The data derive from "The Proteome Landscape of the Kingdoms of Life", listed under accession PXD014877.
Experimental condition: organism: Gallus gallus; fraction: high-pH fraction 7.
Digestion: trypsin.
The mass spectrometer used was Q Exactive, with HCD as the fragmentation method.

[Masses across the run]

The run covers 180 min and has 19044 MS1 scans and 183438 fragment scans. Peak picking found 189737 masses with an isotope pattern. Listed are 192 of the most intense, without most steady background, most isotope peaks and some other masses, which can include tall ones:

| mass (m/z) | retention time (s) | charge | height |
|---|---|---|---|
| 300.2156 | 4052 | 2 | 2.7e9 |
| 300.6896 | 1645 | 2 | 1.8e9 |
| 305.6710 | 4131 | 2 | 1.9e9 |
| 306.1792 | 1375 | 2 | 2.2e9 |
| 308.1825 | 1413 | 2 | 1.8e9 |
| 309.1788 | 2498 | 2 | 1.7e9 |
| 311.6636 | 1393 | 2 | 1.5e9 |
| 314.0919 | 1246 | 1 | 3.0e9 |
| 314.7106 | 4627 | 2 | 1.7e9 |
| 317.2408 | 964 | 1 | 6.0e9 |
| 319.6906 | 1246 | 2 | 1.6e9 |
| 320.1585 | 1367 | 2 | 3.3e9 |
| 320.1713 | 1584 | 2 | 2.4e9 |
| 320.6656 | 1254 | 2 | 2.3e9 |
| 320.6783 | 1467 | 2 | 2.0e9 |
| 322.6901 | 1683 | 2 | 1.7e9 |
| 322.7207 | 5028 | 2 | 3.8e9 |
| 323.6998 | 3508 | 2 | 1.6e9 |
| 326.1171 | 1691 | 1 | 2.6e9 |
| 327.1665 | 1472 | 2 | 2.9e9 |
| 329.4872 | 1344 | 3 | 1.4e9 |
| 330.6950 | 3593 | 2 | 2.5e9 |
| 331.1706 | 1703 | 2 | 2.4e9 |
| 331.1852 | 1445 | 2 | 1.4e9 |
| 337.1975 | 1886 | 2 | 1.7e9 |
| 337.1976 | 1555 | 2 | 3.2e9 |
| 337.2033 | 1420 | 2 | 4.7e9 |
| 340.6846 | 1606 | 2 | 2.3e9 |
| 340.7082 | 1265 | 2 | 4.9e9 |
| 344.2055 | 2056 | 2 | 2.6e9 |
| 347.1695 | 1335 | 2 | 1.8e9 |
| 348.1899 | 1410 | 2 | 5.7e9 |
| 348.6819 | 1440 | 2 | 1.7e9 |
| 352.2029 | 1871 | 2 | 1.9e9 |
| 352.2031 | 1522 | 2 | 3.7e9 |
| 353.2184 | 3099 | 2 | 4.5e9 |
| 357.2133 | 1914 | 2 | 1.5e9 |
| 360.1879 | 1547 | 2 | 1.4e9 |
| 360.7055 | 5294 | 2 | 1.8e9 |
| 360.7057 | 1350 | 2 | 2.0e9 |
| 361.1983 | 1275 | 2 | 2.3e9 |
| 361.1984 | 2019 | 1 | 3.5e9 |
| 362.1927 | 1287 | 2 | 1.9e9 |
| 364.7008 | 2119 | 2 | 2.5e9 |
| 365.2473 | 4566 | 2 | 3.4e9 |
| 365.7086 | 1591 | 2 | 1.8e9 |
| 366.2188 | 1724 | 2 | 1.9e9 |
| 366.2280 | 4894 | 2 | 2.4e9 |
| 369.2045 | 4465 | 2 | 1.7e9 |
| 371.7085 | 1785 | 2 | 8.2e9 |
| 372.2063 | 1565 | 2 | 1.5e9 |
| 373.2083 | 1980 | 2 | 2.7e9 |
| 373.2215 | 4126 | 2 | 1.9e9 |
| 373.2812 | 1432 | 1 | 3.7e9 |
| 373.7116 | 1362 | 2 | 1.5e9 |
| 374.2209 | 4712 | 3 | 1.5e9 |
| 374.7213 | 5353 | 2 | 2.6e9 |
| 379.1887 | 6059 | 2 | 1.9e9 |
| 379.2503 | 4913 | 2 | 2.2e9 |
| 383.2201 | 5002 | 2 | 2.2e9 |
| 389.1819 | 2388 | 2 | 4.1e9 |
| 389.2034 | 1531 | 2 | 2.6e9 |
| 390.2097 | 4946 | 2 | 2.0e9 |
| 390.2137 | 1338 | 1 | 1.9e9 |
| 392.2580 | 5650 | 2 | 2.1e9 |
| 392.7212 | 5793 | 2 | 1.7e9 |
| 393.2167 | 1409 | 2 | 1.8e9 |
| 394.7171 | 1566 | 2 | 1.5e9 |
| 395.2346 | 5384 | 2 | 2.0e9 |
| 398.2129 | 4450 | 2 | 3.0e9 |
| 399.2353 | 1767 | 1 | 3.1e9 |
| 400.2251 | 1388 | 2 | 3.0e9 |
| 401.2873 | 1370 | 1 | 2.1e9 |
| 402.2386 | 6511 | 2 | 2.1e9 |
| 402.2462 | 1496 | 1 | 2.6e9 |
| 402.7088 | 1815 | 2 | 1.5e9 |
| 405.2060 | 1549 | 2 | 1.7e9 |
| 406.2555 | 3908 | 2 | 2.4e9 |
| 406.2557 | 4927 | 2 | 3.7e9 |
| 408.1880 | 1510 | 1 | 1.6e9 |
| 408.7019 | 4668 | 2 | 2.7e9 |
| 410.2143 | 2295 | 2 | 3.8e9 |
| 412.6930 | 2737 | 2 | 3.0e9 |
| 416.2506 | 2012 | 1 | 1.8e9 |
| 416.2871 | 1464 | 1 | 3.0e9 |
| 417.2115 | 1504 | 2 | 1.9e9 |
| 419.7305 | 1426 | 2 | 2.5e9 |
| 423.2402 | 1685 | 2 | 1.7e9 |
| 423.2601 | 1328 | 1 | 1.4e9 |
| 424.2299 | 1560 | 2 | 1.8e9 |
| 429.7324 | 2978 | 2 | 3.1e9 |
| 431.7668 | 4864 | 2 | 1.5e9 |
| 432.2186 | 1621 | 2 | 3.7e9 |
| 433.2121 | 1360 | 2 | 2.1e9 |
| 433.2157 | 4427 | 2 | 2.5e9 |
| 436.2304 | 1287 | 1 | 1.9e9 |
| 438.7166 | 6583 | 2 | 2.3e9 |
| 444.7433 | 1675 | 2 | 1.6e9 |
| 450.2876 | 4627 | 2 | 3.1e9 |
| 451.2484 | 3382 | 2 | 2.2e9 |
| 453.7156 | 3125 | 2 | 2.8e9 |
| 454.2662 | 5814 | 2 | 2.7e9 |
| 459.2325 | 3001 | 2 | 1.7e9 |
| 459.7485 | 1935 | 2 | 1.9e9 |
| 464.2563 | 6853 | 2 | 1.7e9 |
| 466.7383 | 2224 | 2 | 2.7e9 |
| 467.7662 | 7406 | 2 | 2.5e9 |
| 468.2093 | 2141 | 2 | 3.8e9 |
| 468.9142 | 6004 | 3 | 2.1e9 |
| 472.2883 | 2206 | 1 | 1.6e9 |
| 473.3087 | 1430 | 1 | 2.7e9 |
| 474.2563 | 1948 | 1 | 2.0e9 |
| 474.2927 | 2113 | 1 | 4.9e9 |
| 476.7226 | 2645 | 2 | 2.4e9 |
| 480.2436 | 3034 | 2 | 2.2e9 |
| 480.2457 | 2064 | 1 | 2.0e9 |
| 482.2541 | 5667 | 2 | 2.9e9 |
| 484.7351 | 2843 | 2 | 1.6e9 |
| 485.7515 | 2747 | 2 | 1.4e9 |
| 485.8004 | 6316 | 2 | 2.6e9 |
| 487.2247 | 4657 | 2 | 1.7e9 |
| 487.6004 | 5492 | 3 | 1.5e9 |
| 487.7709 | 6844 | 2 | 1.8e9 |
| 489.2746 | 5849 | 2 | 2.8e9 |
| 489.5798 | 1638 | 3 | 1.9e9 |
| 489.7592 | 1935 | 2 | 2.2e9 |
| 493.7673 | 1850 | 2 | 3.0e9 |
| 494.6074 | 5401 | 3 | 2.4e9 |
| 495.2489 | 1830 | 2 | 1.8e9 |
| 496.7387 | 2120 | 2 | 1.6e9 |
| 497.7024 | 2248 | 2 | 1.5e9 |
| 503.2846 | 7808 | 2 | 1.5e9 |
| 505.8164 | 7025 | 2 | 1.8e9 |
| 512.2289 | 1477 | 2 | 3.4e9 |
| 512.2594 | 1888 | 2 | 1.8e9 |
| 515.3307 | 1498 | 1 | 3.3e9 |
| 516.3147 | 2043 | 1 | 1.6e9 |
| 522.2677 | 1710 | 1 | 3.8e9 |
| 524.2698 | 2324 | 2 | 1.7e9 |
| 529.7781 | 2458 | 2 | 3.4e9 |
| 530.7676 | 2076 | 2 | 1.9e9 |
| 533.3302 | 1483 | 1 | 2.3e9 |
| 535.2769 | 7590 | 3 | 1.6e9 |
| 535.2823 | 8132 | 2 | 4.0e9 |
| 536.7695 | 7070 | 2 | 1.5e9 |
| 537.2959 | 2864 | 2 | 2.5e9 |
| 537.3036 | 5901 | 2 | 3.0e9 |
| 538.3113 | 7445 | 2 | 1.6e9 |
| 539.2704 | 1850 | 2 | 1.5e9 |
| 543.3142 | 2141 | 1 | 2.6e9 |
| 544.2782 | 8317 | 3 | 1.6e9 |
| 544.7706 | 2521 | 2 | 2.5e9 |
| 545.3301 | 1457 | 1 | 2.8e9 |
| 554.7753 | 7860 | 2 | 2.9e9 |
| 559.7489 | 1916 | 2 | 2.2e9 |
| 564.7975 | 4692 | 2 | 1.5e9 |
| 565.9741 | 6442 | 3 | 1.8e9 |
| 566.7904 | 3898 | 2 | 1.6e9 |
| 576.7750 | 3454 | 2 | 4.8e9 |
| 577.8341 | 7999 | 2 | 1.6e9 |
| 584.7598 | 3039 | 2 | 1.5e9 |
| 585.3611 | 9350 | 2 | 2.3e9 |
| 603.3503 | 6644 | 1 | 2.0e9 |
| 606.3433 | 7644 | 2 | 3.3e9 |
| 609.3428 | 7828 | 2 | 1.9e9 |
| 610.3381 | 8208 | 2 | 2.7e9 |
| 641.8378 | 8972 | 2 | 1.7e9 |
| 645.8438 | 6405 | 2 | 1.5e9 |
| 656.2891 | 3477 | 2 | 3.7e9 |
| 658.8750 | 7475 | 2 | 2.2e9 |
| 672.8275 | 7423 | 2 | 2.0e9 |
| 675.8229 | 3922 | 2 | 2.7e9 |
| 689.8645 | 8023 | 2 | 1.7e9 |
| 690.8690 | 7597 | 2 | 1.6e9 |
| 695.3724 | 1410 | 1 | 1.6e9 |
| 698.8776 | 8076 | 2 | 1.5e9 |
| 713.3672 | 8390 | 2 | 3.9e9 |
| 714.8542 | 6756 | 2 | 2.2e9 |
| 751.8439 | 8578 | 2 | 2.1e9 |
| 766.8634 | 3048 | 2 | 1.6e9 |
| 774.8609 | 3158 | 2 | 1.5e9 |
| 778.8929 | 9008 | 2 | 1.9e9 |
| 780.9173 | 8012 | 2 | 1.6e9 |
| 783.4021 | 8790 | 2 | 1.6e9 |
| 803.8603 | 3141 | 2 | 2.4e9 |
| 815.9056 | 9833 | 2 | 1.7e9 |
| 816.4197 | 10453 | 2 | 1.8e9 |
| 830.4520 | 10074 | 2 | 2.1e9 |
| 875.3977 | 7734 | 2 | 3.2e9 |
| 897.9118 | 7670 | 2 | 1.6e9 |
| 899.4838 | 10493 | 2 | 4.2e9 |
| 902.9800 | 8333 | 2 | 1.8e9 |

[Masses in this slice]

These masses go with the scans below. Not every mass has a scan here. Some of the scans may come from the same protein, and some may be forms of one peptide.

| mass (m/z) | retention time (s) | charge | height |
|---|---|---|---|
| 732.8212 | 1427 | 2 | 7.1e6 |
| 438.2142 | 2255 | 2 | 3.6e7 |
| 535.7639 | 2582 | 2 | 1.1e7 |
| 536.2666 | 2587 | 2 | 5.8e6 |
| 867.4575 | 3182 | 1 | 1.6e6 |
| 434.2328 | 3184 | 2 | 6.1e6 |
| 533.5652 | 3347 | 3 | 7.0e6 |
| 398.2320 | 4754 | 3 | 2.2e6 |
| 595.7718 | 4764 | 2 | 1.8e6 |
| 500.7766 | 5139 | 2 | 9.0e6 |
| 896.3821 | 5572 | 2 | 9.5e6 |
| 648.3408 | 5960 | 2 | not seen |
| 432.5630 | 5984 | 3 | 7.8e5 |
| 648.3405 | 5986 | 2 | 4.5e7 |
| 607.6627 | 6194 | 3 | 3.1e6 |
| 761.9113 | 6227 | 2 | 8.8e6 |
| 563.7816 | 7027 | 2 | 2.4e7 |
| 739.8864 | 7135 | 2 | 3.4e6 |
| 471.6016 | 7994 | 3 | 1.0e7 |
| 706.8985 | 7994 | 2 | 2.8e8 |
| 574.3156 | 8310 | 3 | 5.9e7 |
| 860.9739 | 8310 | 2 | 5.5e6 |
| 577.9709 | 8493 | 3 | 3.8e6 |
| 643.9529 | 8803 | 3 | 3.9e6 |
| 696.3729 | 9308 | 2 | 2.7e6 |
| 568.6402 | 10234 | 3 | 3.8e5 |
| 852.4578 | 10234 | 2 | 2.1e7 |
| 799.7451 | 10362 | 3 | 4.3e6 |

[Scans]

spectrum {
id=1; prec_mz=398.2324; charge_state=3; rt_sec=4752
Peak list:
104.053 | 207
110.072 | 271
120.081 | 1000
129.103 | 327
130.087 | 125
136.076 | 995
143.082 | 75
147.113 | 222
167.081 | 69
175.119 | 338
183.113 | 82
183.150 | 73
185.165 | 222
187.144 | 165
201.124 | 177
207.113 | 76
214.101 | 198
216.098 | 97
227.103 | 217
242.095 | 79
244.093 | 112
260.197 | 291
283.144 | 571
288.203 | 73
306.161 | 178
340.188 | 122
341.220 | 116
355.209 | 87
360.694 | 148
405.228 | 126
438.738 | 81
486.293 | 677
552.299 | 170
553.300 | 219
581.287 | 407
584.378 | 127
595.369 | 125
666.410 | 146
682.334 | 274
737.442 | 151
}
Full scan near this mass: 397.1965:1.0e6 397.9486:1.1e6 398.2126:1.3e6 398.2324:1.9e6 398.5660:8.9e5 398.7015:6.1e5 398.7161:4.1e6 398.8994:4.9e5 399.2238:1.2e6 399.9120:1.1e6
Explained peaks:
175.119: y1
288.203: y2
595.369: y5
666.410: y6
737.442: y7
185.165: a2
110.072: H immonium
First choice: VLNEAAGHLLR (0.85)
From: Glutathione synthetase (GSS, A0A8V0ZV37)

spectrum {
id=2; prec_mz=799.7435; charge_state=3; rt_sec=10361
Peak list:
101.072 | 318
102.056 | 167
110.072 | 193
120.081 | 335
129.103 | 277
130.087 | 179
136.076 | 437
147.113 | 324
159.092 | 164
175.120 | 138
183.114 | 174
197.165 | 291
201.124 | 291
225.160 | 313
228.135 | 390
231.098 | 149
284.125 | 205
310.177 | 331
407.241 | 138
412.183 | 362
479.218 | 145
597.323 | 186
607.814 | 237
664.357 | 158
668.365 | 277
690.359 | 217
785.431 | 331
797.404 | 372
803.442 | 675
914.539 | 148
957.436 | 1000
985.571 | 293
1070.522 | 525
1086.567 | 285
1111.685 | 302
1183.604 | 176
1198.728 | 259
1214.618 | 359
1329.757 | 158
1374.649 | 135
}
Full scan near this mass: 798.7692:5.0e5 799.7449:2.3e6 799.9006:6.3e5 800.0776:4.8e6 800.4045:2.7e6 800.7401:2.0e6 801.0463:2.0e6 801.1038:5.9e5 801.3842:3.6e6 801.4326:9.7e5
Explained peaks:
147.113: y1
310.177: y2
597.323: y5
668.365: y6
797.404: y7
957.436: y8
479.218: y8 2+
1070.522: y9
1183.604: y10
690.359: b6
803.442: b7
1086.567: b10
1214.618: b11
607.814: b11 2+
664.357: b12 2+
129.103: y1-H2O
130.087: y1-NH3
785.431: b7-H2O
102.056: a1
201.124: a2
284.125: internal-PGE
412.183: internal-PGEQ
101.072: Q immonium
110.072: H immonium
136.076: Y immonium
First choice: EVNPHLLPGEQLLC(+57.02)EASTVYK (0.99)
From: Myotubularin-related protein 12 (MTMR12, F1NQP5)

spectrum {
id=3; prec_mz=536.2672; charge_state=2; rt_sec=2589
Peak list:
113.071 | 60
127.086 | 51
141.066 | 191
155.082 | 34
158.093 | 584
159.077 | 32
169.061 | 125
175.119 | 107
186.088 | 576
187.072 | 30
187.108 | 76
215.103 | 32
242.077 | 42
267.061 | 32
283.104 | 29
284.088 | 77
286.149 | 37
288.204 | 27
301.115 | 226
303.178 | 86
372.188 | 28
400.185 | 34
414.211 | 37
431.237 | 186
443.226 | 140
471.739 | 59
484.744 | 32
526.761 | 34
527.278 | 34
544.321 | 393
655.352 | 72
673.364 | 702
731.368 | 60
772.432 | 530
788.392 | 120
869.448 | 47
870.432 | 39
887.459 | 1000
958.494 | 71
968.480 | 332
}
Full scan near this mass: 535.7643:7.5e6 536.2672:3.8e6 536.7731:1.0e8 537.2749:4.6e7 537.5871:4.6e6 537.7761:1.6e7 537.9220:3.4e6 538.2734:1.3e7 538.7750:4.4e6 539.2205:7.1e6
Explained peaks:
175.119: y1
288.204: y2
731.368: y7
788.392: y8
443.226: y9 2+
471.739: y10 2+
186.088: b3
158.093: a3
526.761: precursor-H2O 2+
First choice: GAGPGGGAEELR picked at isotope +1 (0.95)
From: Transmembrane and coiled-coil domains 6 (TMCO6, A0A8V0YC30)

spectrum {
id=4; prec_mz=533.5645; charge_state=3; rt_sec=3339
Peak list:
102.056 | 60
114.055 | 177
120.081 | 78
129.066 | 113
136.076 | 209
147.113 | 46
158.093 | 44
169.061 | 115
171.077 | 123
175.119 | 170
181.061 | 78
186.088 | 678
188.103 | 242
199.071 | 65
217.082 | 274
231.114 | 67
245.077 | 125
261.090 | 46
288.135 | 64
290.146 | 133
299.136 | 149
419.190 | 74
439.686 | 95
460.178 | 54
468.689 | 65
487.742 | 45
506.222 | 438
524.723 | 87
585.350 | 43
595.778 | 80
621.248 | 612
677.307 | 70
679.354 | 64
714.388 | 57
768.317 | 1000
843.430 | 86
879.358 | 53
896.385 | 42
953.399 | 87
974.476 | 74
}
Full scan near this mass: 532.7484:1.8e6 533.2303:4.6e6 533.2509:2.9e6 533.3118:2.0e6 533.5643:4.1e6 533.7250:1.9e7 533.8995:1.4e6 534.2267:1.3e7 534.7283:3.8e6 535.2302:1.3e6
Explained peaks:
147.113: y1
585.350: y5
714.388: y6
843.430: y7
974.476: y8
487.742: y8 2+
595.778: y10 2+
677.307: y11 2+
245.077: b2
217.082: a2
102.056: E immonium
136.076: Y immonium
First choice: DEYSEMEEARPNK picked at isotope +1 (0.95)
From: Zinc finger and BTB domain containing 21 (ZBTB21, A0A8V0Y7J4)

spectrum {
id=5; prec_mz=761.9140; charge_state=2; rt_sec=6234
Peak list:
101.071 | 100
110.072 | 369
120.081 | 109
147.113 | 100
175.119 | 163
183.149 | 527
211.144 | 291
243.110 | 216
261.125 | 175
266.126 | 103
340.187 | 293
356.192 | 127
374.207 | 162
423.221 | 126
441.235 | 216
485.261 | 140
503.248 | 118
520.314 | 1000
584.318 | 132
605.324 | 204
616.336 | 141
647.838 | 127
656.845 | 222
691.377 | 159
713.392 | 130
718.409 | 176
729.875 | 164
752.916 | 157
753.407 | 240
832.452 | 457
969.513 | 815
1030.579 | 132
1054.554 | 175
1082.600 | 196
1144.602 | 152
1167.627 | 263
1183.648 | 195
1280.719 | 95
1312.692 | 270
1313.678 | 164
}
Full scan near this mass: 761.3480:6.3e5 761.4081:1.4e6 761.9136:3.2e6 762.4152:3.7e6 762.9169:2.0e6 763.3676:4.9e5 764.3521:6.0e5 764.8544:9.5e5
Explained peaks:
175.119: y1
605.324: y5
718.409: y6
832.452: y7
969.513: y8
485.261: y8 2+
1082.600: y9
1183.648: y10
1312.692: y11
656.845: y11 2+
713.392: y12 2+
211.144: b2
340.187: b3
441.235: b4
691.377: b6
647.838: y11-H2O 2+
423.221: b4-H2O
183.149: a2
752.916: precursor-H2O 2+
753.407: precursor-NH3 2+
110.072: H immonium
First choice: PIETLHNLSLTER (0.99)
From: Zinc finger and BTB domain containing 21 (ZBTB21, A0A8V0Y7J4)

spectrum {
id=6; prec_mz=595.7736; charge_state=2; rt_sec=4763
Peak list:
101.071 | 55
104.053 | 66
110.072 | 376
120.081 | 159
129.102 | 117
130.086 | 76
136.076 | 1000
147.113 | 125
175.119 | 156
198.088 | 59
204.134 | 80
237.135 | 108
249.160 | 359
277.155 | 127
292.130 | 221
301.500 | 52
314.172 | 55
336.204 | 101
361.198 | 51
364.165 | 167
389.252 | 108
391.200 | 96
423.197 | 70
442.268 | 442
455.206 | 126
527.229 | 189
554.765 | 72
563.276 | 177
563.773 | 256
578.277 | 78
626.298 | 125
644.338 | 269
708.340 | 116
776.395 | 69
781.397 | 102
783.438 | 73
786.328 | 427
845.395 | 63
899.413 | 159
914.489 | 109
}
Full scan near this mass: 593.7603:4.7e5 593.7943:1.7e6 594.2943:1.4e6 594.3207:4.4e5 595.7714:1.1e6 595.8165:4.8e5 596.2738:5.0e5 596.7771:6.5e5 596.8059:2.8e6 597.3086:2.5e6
Explained peaks:
147.113: y1
204.134: y2
364.165: y3
527.229: y4
626.298: y5
786.328: y6
899.413: y7
292.130: b3
129.102: y1-H2O
130.086: y1-NH3
101.071: a2
136.076: Y immonium
First choice: GAYIC(+57.02)VYC(+57.02)GK (0.90)
From: Zinc finger and BTB domain containing 21 (ZBTB21, A0A8V0Y7J4)

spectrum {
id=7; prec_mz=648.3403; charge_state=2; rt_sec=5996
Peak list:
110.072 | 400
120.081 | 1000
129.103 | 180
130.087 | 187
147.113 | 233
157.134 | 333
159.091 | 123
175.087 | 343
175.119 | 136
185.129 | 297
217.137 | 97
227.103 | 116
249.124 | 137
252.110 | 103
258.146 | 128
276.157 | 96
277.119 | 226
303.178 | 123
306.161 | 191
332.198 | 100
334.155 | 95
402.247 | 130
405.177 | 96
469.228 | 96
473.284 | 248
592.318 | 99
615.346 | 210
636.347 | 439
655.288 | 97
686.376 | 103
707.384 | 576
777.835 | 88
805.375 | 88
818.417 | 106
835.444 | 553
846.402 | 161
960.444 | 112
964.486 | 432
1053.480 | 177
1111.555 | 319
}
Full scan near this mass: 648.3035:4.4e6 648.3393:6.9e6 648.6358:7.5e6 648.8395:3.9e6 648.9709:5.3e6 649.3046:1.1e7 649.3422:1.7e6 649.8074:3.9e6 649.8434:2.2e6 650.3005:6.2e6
Explained peaks:
175.119: y1
303.178: y2
402.247: y3
473.284: y4
636.347: y5
707.384: y6
835.444: y7
964.486: y8
1111.555: y9
185.129: b2
332.198: b3
818.417: y7-NH3
157.134: a2
249.124: internal-FE-CO
277.119: internal-FE
405.177: internal-FEQ
120.081: F immonium
First choice: ALFEQAYAVQR (0.99)
From: Glutathione synthetase (GSS, A0A8V0ZV37)

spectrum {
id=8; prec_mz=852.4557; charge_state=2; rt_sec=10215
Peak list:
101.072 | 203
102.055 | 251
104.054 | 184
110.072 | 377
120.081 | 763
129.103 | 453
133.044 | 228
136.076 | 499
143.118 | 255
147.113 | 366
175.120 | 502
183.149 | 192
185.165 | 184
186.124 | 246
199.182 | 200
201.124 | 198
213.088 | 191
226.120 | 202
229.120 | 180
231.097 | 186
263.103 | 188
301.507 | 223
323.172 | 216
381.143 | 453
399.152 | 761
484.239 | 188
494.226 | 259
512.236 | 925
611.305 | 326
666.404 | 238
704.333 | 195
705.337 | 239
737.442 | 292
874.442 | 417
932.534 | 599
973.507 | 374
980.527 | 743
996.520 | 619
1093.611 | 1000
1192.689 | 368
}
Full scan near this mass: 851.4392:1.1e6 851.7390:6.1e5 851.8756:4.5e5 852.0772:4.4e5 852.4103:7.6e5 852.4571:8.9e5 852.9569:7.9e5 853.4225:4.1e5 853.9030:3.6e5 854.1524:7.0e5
Compared with scan 1, this peptide measures about 511.22 Da heavier. Recurring here: that scan's y1, y6 and y7.
Explained peaks:
175.120: y1
666.404: y6
737.442: y7
980.527: y9
1093.611: y10
1192.689: y11
399.152: b4
512.236: b5
611.305: b6
381.143: b4-H2O
494.226: b5-H2O
484.239: a5
213.088: internal-TE-H2O
231.097: internal-TE
101.072: Q immonium
102.055: E immonium
110.072: H immonium
First choice: (-17.03)-QGTELVLNEAAGHLLR (0.90)
From: Glutathione synthetase (GSS, A0A8V0ZV37)

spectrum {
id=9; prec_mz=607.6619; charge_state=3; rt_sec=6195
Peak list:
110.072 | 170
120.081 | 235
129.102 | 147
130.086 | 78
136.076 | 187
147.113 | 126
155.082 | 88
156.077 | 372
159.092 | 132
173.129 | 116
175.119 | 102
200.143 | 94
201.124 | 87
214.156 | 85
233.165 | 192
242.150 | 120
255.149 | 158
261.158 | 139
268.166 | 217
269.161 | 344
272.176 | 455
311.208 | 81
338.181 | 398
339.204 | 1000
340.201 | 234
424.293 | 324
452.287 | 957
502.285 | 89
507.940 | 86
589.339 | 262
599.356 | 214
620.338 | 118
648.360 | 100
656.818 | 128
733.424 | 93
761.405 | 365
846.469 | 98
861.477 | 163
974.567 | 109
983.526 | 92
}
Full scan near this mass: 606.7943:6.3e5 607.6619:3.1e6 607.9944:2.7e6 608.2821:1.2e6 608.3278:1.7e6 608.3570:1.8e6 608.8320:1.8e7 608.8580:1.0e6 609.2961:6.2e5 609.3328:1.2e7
Explained peaks:
147.113: y1
846.469: y10
983.526: y11
648.360: y14 2+
761.405: y16 2+
507.940: y16 3+
129.102: y1-H2O
130.086: y1-NH3
201.124: y2-NH3
272.176: a2
110.072: H immonium
159.092: W immonium
First choice: WIPEAQLHGGGTIATAAK (0.90)
From: Myotubularin-related protein 12 (MTMR12, F1NQP5)

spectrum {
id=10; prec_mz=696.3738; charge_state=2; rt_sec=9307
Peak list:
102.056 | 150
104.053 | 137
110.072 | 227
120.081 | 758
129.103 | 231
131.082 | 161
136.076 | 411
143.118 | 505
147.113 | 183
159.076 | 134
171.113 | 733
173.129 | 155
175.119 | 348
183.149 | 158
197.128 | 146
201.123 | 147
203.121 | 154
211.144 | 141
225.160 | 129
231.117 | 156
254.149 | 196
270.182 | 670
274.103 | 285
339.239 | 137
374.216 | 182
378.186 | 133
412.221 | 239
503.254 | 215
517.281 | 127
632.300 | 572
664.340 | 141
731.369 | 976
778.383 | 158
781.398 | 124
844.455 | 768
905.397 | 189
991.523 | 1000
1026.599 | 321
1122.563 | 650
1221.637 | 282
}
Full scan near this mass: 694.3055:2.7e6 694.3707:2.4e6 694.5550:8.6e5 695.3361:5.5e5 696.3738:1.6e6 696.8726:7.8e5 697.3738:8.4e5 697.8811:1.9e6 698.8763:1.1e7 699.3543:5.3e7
Explained peaks:
175.119: y1
374.216: y3
503.254: y4
632.300: y5
731.369: y6
844.455: y7
991.523: y8
1122.563: y9
1221.637: y10
171.113: b2
270.182: b3
143.118: a2
203.121: internal-VM-CO
231.117: internal-VM
378.186: internal-VMF
102.056: E immonium
104.053: M immonium
120.081: F immonium
First choice: AVVMFLVEEAQR (0.99)
From: Glutathione synthetase (GSS, A0A8V0ZV37)

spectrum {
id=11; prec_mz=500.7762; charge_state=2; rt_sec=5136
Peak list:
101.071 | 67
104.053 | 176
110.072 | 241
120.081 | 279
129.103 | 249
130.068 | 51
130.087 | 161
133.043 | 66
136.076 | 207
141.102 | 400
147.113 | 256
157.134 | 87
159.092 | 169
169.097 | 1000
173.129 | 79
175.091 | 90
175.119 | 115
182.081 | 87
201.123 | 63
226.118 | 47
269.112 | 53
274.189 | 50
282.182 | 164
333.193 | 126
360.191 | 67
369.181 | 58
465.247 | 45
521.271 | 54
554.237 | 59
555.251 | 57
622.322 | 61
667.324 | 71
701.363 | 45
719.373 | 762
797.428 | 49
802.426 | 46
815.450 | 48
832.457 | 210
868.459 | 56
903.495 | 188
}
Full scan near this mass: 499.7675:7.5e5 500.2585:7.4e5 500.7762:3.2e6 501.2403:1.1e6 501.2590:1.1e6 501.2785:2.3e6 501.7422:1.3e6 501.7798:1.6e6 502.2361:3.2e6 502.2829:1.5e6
Explained peaks:
147.113: y1
333.193: y2
521.271: y4
622.322: y5
719.373: y6
360.191: y6 2+
832.457: y7
903.495: y8
169.097: b2
282.182: b3
129.103: y1-H2O
130.087: y1-NH3
701.363: y6-H2O
141.102: a2
159.092: W immonium
First choice: PALPTSTWK (0.99)
From: Myotubularin-related protein 12 (MTMR12, F1NQP5)

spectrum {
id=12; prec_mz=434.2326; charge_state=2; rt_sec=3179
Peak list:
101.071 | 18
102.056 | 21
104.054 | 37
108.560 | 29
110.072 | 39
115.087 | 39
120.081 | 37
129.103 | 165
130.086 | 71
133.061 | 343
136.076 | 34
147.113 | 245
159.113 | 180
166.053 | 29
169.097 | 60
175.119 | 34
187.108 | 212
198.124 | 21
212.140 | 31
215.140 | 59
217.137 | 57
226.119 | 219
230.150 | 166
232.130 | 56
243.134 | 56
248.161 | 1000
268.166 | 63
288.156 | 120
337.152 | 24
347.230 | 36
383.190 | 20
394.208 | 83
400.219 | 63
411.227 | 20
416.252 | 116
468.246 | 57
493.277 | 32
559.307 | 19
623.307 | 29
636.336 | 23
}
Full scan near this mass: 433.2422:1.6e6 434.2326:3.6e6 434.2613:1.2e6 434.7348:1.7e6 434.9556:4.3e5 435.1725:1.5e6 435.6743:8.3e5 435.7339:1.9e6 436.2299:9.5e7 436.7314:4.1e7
Explained peaks:
133.061: y1
232.130: y2
400.219: y4
243.134: b2
468.246: b4
636.336: b6
383.190: y4-NH3
215.140: a2
101.071: Q immonium
102.056: E immonium
First choice: IEPQPAVN (0.95)
From: Glutathione synthetase (GSS, A0A8V0ZV37)

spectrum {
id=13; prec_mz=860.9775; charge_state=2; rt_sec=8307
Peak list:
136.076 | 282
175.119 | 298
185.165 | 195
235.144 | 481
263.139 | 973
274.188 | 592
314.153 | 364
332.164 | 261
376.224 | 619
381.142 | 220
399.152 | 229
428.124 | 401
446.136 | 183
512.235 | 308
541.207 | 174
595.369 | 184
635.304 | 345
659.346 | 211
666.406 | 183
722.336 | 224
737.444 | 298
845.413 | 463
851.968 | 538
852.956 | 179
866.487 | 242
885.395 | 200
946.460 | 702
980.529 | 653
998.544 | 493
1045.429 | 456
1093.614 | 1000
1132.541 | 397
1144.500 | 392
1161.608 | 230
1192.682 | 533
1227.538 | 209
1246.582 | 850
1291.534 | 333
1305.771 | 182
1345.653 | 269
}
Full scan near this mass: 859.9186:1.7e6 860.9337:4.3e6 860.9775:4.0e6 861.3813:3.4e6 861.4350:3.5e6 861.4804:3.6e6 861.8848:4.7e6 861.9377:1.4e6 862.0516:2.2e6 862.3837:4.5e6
Relative to scan 8, this peptide measures about 17.04 Da heavier. The peaks in common include scan 8's y1, y6, y7, y9, y10 and y11.
Explained peaks:
175.119: y1
595.369: y5
666.406: y6
737.444: y7
866.487: y8
980.529: y9
1093.614: y10
1192.682: y11
1305.771: y12
399.152: b4-NH3
512.235: b5-NH3
851.968: precursor-H2O 2+
First choice: QGTELVLNEAAGHLLR (0.90)
From: Glutathione synthetase (GSS, A0A8V0ZV37)
Apparently also in the isolation window: YVLVNWTGEGVNDVR [z=2] - b2 263.139, y2 274.188, b3 376.224, y6 659.346, y8 845.413, y9 946.460, y10 1132.541, y11 1246.582, y12 1345.653

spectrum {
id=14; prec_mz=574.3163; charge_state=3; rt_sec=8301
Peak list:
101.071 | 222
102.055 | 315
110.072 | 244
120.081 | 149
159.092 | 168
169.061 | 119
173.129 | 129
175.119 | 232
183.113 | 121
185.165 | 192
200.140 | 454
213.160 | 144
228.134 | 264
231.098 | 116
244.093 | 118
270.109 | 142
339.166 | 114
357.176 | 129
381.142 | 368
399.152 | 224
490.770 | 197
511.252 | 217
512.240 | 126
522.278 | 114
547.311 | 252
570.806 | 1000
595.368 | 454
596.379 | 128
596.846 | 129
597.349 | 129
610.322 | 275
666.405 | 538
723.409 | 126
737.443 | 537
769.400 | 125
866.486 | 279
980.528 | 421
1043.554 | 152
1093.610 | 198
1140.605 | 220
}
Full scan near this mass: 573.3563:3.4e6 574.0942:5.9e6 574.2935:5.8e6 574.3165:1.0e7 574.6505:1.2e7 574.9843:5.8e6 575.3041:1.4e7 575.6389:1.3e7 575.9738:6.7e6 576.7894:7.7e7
The same neutral mass as scan 13, at another charge and at about the same time. Shared peaks include that scan's y1, y5, y6, y7, y8, y9 and y10.
Explained peaks:
175.119: y1
595.368: y5
666.405: y6
737.443: y7
866.486: y8
980.528: y9
490.770: y9 2+
1093.610: y10
547.311: y10 2+
596.846: y11 2+
169.061: b2-NH3
270.109: b3-NH3
399.152: b4-NH3
511.252: b5-H2O
512.240: b5-NH3
610.322: b6-H2O
723.409: b7-H2O
101.071: a1
185.165: internal-LV-CO
200.140: internal-LN-CO
213.160: internal-LV
228.134: internal-LN
231.098: internal-TE
244.093: internal-NE
339.166: internal-LNE-H2O
357.176: internal-LNE
102.055: E immonium
110.072: H immonium
597.349: y11 2+ isotope
First choice: QGTELVLNEAAGHLLR (0.99)
From: Glutathione synthetase (GSS, A0A8V0ZV37)

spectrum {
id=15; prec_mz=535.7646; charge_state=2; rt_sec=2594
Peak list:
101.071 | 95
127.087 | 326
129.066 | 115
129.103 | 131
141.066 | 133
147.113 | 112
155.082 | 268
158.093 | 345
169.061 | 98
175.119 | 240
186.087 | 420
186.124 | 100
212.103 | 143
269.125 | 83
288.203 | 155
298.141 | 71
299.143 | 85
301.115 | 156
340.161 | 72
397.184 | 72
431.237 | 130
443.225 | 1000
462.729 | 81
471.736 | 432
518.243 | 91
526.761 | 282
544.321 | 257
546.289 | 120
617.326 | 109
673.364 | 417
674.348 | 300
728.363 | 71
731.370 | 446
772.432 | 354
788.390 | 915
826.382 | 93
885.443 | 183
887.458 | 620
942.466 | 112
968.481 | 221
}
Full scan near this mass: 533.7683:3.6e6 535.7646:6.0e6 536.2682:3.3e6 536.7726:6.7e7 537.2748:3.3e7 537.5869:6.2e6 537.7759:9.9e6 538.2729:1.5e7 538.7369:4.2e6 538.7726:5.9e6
Explained peaks:
175.119: y1
288.203: y2
546.289: y4
617.326: y5
674.348: y6
731.370: y7
788.390: y8
885.443: y9
443.225: y9 2+
942.466: y10
471.736: y10 2+
129.066: b2
186.087: b3
340.161: b5
397.184: b6
462.729: y10-H2O 2+
101.071: a2
158.093: a3
526.761: precursor-H2O 2+
127.087: internal-GP-CO
155.082: internal-GP
212.103: internal-GPG
269.125: internal-GPGG
First choice: GAGPGGGAEELR (0.99)
From: Transmembrane and coiled-coil domains 6 (TMCO6, A0A8V0YC30)

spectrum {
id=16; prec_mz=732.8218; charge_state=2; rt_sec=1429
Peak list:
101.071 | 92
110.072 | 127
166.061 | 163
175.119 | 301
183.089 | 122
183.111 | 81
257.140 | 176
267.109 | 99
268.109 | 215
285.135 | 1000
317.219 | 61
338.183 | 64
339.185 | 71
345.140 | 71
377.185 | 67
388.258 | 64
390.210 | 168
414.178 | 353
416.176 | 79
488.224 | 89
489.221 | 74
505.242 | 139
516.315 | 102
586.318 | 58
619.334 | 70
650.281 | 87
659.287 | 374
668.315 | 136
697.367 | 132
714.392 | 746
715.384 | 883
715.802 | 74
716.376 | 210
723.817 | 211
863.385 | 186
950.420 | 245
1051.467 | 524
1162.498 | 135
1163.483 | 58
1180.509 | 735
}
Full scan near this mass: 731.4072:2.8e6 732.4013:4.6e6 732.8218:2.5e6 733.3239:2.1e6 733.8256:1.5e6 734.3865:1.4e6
Explained peaks:
175.119: y1
390.210: y3
505.242: y4
863.385: y8
950.420: y9
1051.467: y10
1180.509: y11
285.135: b2
414.178: b3
1162.498: y11-H2O
1163.483: y11-NH3
650.281: y12-H2O 2+
257.140: a2
723.817: precursor-H2O 2+
267.109: internal-HE
101.071: Q immonium
110.072: H immonium
First choice: FHETSGTAEDQSR (0.99)
From: Zinc finger and BTB domain containing 21 (ZBTB21, A0A8V0Y7J4)

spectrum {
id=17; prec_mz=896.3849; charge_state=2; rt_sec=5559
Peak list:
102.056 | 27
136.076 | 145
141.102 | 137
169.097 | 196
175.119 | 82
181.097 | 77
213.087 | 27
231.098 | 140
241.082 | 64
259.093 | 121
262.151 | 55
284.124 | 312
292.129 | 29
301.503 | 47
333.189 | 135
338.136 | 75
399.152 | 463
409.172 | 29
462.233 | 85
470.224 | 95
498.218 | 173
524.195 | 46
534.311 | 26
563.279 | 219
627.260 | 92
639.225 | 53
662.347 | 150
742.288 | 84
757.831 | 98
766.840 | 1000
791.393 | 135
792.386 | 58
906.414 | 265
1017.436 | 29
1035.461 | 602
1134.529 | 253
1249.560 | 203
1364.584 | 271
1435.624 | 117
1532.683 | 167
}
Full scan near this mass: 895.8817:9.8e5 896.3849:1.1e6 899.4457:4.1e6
Explained peaks:
175.119: y1
262.151: y2
333.189: y3
462.233: y4
563.279: y5
662.347: y6
791.393: y7
906.414: y8
1035.461: y9
1134.529: y10
1249.560: y11
1364.584: y12
1435.624: y13
1532.683: y14
766.840: y14 2+
259.093: b2
757.831: y14-H2O 2+
241.082: b2-H2O
338.136: b3-H2O
409.172: b4-H2O
524.195: b5-H2O
639.225: b6-H2O
102.056: a1
231.098: a2
141.102: internal-PA-CO
169.097: internal-PA
284.124: internal-PAD
399.152: internal-PADD
498.218: internal-PADDV
627.260: internal-PADDVE
First choice: EEPADDVEDEVTEASR picked at isotope +1 (0.99)
From: Zinc finger and BTB domain containing 21 (ZBTB21, A0A8V0Y7J4)

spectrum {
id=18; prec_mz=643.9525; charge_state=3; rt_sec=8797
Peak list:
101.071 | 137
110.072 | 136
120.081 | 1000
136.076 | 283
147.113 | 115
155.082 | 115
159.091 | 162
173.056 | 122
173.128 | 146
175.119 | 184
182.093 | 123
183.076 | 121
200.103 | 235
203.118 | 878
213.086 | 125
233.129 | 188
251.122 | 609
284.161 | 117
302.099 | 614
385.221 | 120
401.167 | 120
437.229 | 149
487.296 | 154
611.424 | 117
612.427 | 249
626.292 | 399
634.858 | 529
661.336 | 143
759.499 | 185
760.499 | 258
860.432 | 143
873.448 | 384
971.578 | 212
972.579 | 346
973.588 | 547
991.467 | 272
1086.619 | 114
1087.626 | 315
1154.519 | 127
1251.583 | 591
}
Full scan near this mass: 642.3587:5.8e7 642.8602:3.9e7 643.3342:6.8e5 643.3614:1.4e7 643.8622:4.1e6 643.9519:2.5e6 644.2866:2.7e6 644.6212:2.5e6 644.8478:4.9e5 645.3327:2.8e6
Explained peaks:
147.113: y1
385.221: y3
661.336: y5
991.467: y8
1251.583: y10
626.292: y10 2+
251.122: a2
302.099: internal-DGE
401.167: internal-DGEV
110.072: H immonium
120.081: F immonium
136.076: Y immonium
159.091: W immonium
First choice: FMDGEVPYGSWFEHTK (0.90)
From: Sulfotransferase 1E1 (SULT1E1, P19217, Bos taurus)

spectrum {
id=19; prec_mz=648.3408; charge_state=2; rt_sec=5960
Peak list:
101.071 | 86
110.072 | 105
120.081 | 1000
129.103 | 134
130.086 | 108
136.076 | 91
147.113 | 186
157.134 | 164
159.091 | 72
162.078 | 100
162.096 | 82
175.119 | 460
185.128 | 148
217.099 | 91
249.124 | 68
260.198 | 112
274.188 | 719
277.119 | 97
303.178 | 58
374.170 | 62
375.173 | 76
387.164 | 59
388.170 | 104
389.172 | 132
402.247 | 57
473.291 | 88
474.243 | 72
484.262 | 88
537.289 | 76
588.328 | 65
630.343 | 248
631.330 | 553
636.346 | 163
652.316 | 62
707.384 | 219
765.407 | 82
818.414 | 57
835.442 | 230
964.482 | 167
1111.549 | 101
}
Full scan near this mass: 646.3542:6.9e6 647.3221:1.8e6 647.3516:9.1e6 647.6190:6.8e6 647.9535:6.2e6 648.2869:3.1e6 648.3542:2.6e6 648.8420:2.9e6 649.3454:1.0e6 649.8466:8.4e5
Same precursor as scan 7. Recurring here: scan 7's y1, y2, y3, y5, y6, y7, y8 and y9.
Explained peaks:
175.119: y1
303.178: y2
402.247: y3
636.346: y5
707.384: y6
835.442: y7
964.482: y8
1111.549: y9
185.128: b2
818.414: y7-NH3
157.134: a2
249.124: internal-FE-CO
277.119: internal-FE
101.071: Q immonium
120.081: F immonium
136.076: Y immonium
First choice: ALFEQAYAVQR (0.99)
From: Glutathione synthetase (GSS, A0A8V0ZV37)

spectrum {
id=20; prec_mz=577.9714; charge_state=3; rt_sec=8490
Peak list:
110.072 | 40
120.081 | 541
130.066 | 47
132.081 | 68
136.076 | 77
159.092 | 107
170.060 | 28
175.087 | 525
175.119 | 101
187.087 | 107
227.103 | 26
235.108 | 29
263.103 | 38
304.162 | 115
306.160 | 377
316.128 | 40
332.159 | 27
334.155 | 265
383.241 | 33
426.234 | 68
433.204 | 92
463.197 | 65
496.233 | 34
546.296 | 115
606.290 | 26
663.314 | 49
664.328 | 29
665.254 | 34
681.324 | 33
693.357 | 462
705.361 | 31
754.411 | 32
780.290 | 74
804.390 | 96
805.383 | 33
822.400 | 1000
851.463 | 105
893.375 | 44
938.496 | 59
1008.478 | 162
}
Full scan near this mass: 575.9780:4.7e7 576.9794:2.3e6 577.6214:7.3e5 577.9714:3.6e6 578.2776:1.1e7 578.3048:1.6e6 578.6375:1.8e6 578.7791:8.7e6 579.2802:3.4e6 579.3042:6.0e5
Explained peaks:
383.241: y3
754.411: y6
851.463: y7
426.234: y7 2+
938.496: y8
332.159: b3
681.324: b6
663.314: b6-H2O
304.162: a3
606.290: internal-PEEIH
705.361: internal-PEEIHV
110.072: H immonium
120.081: F immonium
136.076: Y immonium
First choice: PSFVSYISPEEIHVK (0.75)
From: Myotubularin-related protein 12 (MTMR12, F1NQP5), if the peptide is right

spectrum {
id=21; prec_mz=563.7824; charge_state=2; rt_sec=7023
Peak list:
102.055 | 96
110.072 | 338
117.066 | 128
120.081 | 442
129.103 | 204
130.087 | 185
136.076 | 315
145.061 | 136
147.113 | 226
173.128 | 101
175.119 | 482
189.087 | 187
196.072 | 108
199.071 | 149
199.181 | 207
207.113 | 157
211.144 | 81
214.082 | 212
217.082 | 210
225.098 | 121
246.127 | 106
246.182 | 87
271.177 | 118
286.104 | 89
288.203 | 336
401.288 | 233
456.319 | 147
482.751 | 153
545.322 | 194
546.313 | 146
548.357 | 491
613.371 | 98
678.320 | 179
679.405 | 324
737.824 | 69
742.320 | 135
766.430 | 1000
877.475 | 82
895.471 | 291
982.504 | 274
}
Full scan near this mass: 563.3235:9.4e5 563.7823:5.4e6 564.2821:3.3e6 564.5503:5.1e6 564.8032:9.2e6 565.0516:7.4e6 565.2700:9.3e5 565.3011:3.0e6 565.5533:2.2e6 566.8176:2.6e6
Explained peaks:
175.119: y1
288.203: y2
401.288: y3
548.357: y4
766.430: y6
895.471: y7
982.504: y8
145.061: b2
271.177: y2-NH3
482.751: y8-H2O 2+
214.082: b3-H2O
117.066: a2
189.087: internal-SE-CO
199.071: internal-SE-H2O
217.082: internal-SE
102.055: E immonium
120.081: F immonium
First choice: GSSESMFLLR (0.99)
From: Zinc finger and BTB domain containing 21 (ZBTB21, A0A8V0Y7J4)

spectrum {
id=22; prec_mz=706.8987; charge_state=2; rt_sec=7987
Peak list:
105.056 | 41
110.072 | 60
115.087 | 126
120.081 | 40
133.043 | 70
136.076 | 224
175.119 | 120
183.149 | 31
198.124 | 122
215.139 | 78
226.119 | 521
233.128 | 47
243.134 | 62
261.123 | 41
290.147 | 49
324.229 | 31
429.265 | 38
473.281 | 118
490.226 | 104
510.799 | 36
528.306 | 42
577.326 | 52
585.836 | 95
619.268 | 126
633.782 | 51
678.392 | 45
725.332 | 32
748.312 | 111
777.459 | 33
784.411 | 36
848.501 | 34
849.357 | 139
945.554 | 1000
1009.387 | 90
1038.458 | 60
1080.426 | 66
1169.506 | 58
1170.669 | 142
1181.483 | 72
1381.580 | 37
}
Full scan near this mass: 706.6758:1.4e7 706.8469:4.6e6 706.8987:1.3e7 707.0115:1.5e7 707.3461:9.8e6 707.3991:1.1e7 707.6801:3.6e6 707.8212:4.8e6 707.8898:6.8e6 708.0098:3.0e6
Relative to scan 12, this peptide measures about 545.33 Da heavier. Recurring here: scan 12's b2. Shifted by that mass: scan 12's y1 to 678.392 (y5 here), y2 to 777.459 (y6 here), y4 to 945.554 (y8 here).
Explained peaks:
175.119: y1
678.392: y5
777.459: y6
848.501: y7
945.554: y8
473.281: y8 2+
1170.669: y10
585.836: y10 2+
243.134: b2
577.326: y10-NH3 2+
215.139: a2
198.124: internal-PQ-CO
226.119: internal-PQ
136.076: Y immonium
First choice: IEPQPAVNYLLR (0.99)
From: Glutathione synthetase (GSS, A0A8V0ZV37)
Apparently also in the isolation window: YPLLLHSITAC(+57.02)TEEAEDR [z=3] - b2 261.123, y2 290.147, y4 490.226, y5 619.268, y6 748.312, y7 849.357, y8 1009.387, y9 1080.426, y10 1181.483

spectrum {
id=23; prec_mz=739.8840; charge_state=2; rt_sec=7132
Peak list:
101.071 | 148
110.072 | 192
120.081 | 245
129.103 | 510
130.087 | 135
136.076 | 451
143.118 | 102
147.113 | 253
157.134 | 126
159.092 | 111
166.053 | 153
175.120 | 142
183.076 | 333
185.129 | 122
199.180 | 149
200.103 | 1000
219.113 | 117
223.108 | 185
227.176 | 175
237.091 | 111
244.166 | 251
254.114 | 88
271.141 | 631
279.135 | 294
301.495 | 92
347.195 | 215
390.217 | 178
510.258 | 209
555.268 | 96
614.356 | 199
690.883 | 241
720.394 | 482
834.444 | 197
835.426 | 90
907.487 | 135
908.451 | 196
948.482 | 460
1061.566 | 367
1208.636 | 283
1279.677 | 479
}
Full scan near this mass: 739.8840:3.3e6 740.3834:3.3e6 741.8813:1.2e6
Explained peaks:
147.113: y1
347.195: y3
510.258: y4
720.394: y6
834.444: y7
948.482: y8
1061.566: y9
1208.636: y10
1279.677: y11
200.103: b2
271.141: b3
129.103: y1-H2O
130.087: y1-NH3
183.076: b2-NH3
254.114: b3-NH3
219.113: internal-AF
101.071: Q immonium
120.081: F immonium
136.076: Y immonium
First choice: AQAFLNNPLYAEK (0.99)
From: Myotubularin-related protein 12 (MTMR12, F1NQP5)

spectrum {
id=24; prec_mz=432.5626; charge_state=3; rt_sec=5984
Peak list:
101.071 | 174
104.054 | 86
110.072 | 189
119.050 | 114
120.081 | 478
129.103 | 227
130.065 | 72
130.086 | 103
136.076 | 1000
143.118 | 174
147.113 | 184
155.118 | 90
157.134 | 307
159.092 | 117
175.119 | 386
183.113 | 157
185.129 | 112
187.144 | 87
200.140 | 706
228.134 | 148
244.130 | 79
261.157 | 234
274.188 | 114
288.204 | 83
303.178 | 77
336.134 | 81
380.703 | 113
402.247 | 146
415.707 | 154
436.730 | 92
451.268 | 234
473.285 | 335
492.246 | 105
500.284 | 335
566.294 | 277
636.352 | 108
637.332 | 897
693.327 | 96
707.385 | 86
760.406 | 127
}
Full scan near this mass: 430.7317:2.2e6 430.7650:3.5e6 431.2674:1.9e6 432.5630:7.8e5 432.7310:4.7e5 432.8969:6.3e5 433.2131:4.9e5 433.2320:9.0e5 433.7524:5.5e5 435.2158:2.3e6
Same neutral mass as scan 7, at another charge and at about the same time. The peaks in common include that scan's b2, y1, y2, y3, y4, y5 and y6.
Explained peaks:
175.119: y1
303.178: y2
402.247: y3
473.285: y4
636.352: y5
707.385: y6
185.129: b2
157.134: a2
101.071: Q immonium
120.081: F immonium
136.076: Y immonium
First choice: ALFEQAYAVQR (0.99)
From: Glutathione synthetase (GSS, A0A8V0ZV37)

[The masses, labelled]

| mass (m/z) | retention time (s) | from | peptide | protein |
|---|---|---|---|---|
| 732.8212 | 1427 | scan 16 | FHETSGTAEDQSR | ZBTB21 |
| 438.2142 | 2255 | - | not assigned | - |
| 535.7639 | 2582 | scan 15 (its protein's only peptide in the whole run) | GAGPGGGAEELR | TMCO6 (rests on one peptide) |
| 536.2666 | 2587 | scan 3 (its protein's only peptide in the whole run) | GAGPGGGAEELR picked at isotope +1 | TMCO6 (rests on one peptide) |
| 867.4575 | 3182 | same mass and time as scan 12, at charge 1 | IEPQPAVN | GSS |
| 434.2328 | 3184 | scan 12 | IEPQPAVN | GSS |
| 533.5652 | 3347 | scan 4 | DEYSEMEEARPNK picked at isotope +1 | ZBTB21 |
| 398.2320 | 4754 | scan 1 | VLNEAAGHLLR | GSS |
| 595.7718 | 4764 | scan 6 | GAYIC(+57.02)VYC(+57.02)GK | ZBTB21 |
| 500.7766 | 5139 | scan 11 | PALPTSTWK | MTMR12 |
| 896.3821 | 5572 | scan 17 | EEPADDVEDEVTEASR picked at isotope +1 | ZBTB21 |
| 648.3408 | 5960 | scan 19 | ALFEQAYAVQR | GSS |
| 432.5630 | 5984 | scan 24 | ALFEQAYAVQR | GSS |
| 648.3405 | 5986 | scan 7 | ALFEQAYAVQR | GSS |
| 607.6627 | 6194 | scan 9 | WIPEAQLHGGGTIATAAK | MTMR12 |
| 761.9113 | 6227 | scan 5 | PIETLHNLSLTER | ZBTB21 |
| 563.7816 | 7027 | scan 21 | GSSESMFLLR | ZBTB21 |
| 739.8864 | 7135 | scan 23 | AQAFLNNPLYAEK | MTMR12 |
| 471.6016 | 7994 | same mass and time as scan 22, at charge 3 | IEPQPAVNYLLR | GSS |
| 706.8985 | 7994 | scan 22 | IEPQPAVNYLLR | GSS |
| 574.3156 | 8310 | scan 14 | QGTELVLNEAAGHLLR | GSS |
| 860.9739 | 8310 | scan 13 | QGTELVLNEAAGHLLR | GSS |
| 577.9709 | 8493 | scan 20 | PSFVSYISPEEIHVK (uncertain) | MTMR12, if the peptide is right |
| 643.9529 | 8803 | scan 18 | FMDGEVPYGSWFEHTK | SULT1E1 |
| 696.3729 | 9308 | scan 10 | AVVMFLVEEAQR | GSS |
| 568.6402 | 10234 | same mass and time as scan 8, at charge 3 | (-17.03)-QGTELVLNEAAGHLLR | GSS |
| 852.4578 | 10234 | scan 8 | (-17.03)-QGTELVLNEAAGHLLR | GSS |
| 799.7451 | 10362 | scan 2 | EVNPHLLPGEQLLC(+57.02)EASTVYK | MTMR12 |

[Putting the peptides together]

- Scans 1, 7, 8, 10, 12, 13, 14, 19, 22 and 24: 6 peptides of Glutathione synthetase (GSS, A0A8V0ZV37). These scans cover residues 60-70, 225-236, 422-433 and 456-471 of its 495 residues.
- Scans 2, 9, 11 and 23: 4 peptides of Myotubularin-related protein 12 (MTMR12, F1NQP5). These scans cover residues 31-51, 520-532, 634-651 and 706-714 of its 737 residues. Scan 20 may belong here too.
- Scans 4, 5, 6, 16, 17 and 21: 6 peptides of Zinc finger and BTB domain containing 21 (ZBTB21, A0A8V0Y7J4). These scans cover residues 193-205, 218-230, 283-292, 526-538, 662-671 and 873-888 of its 1057 residues.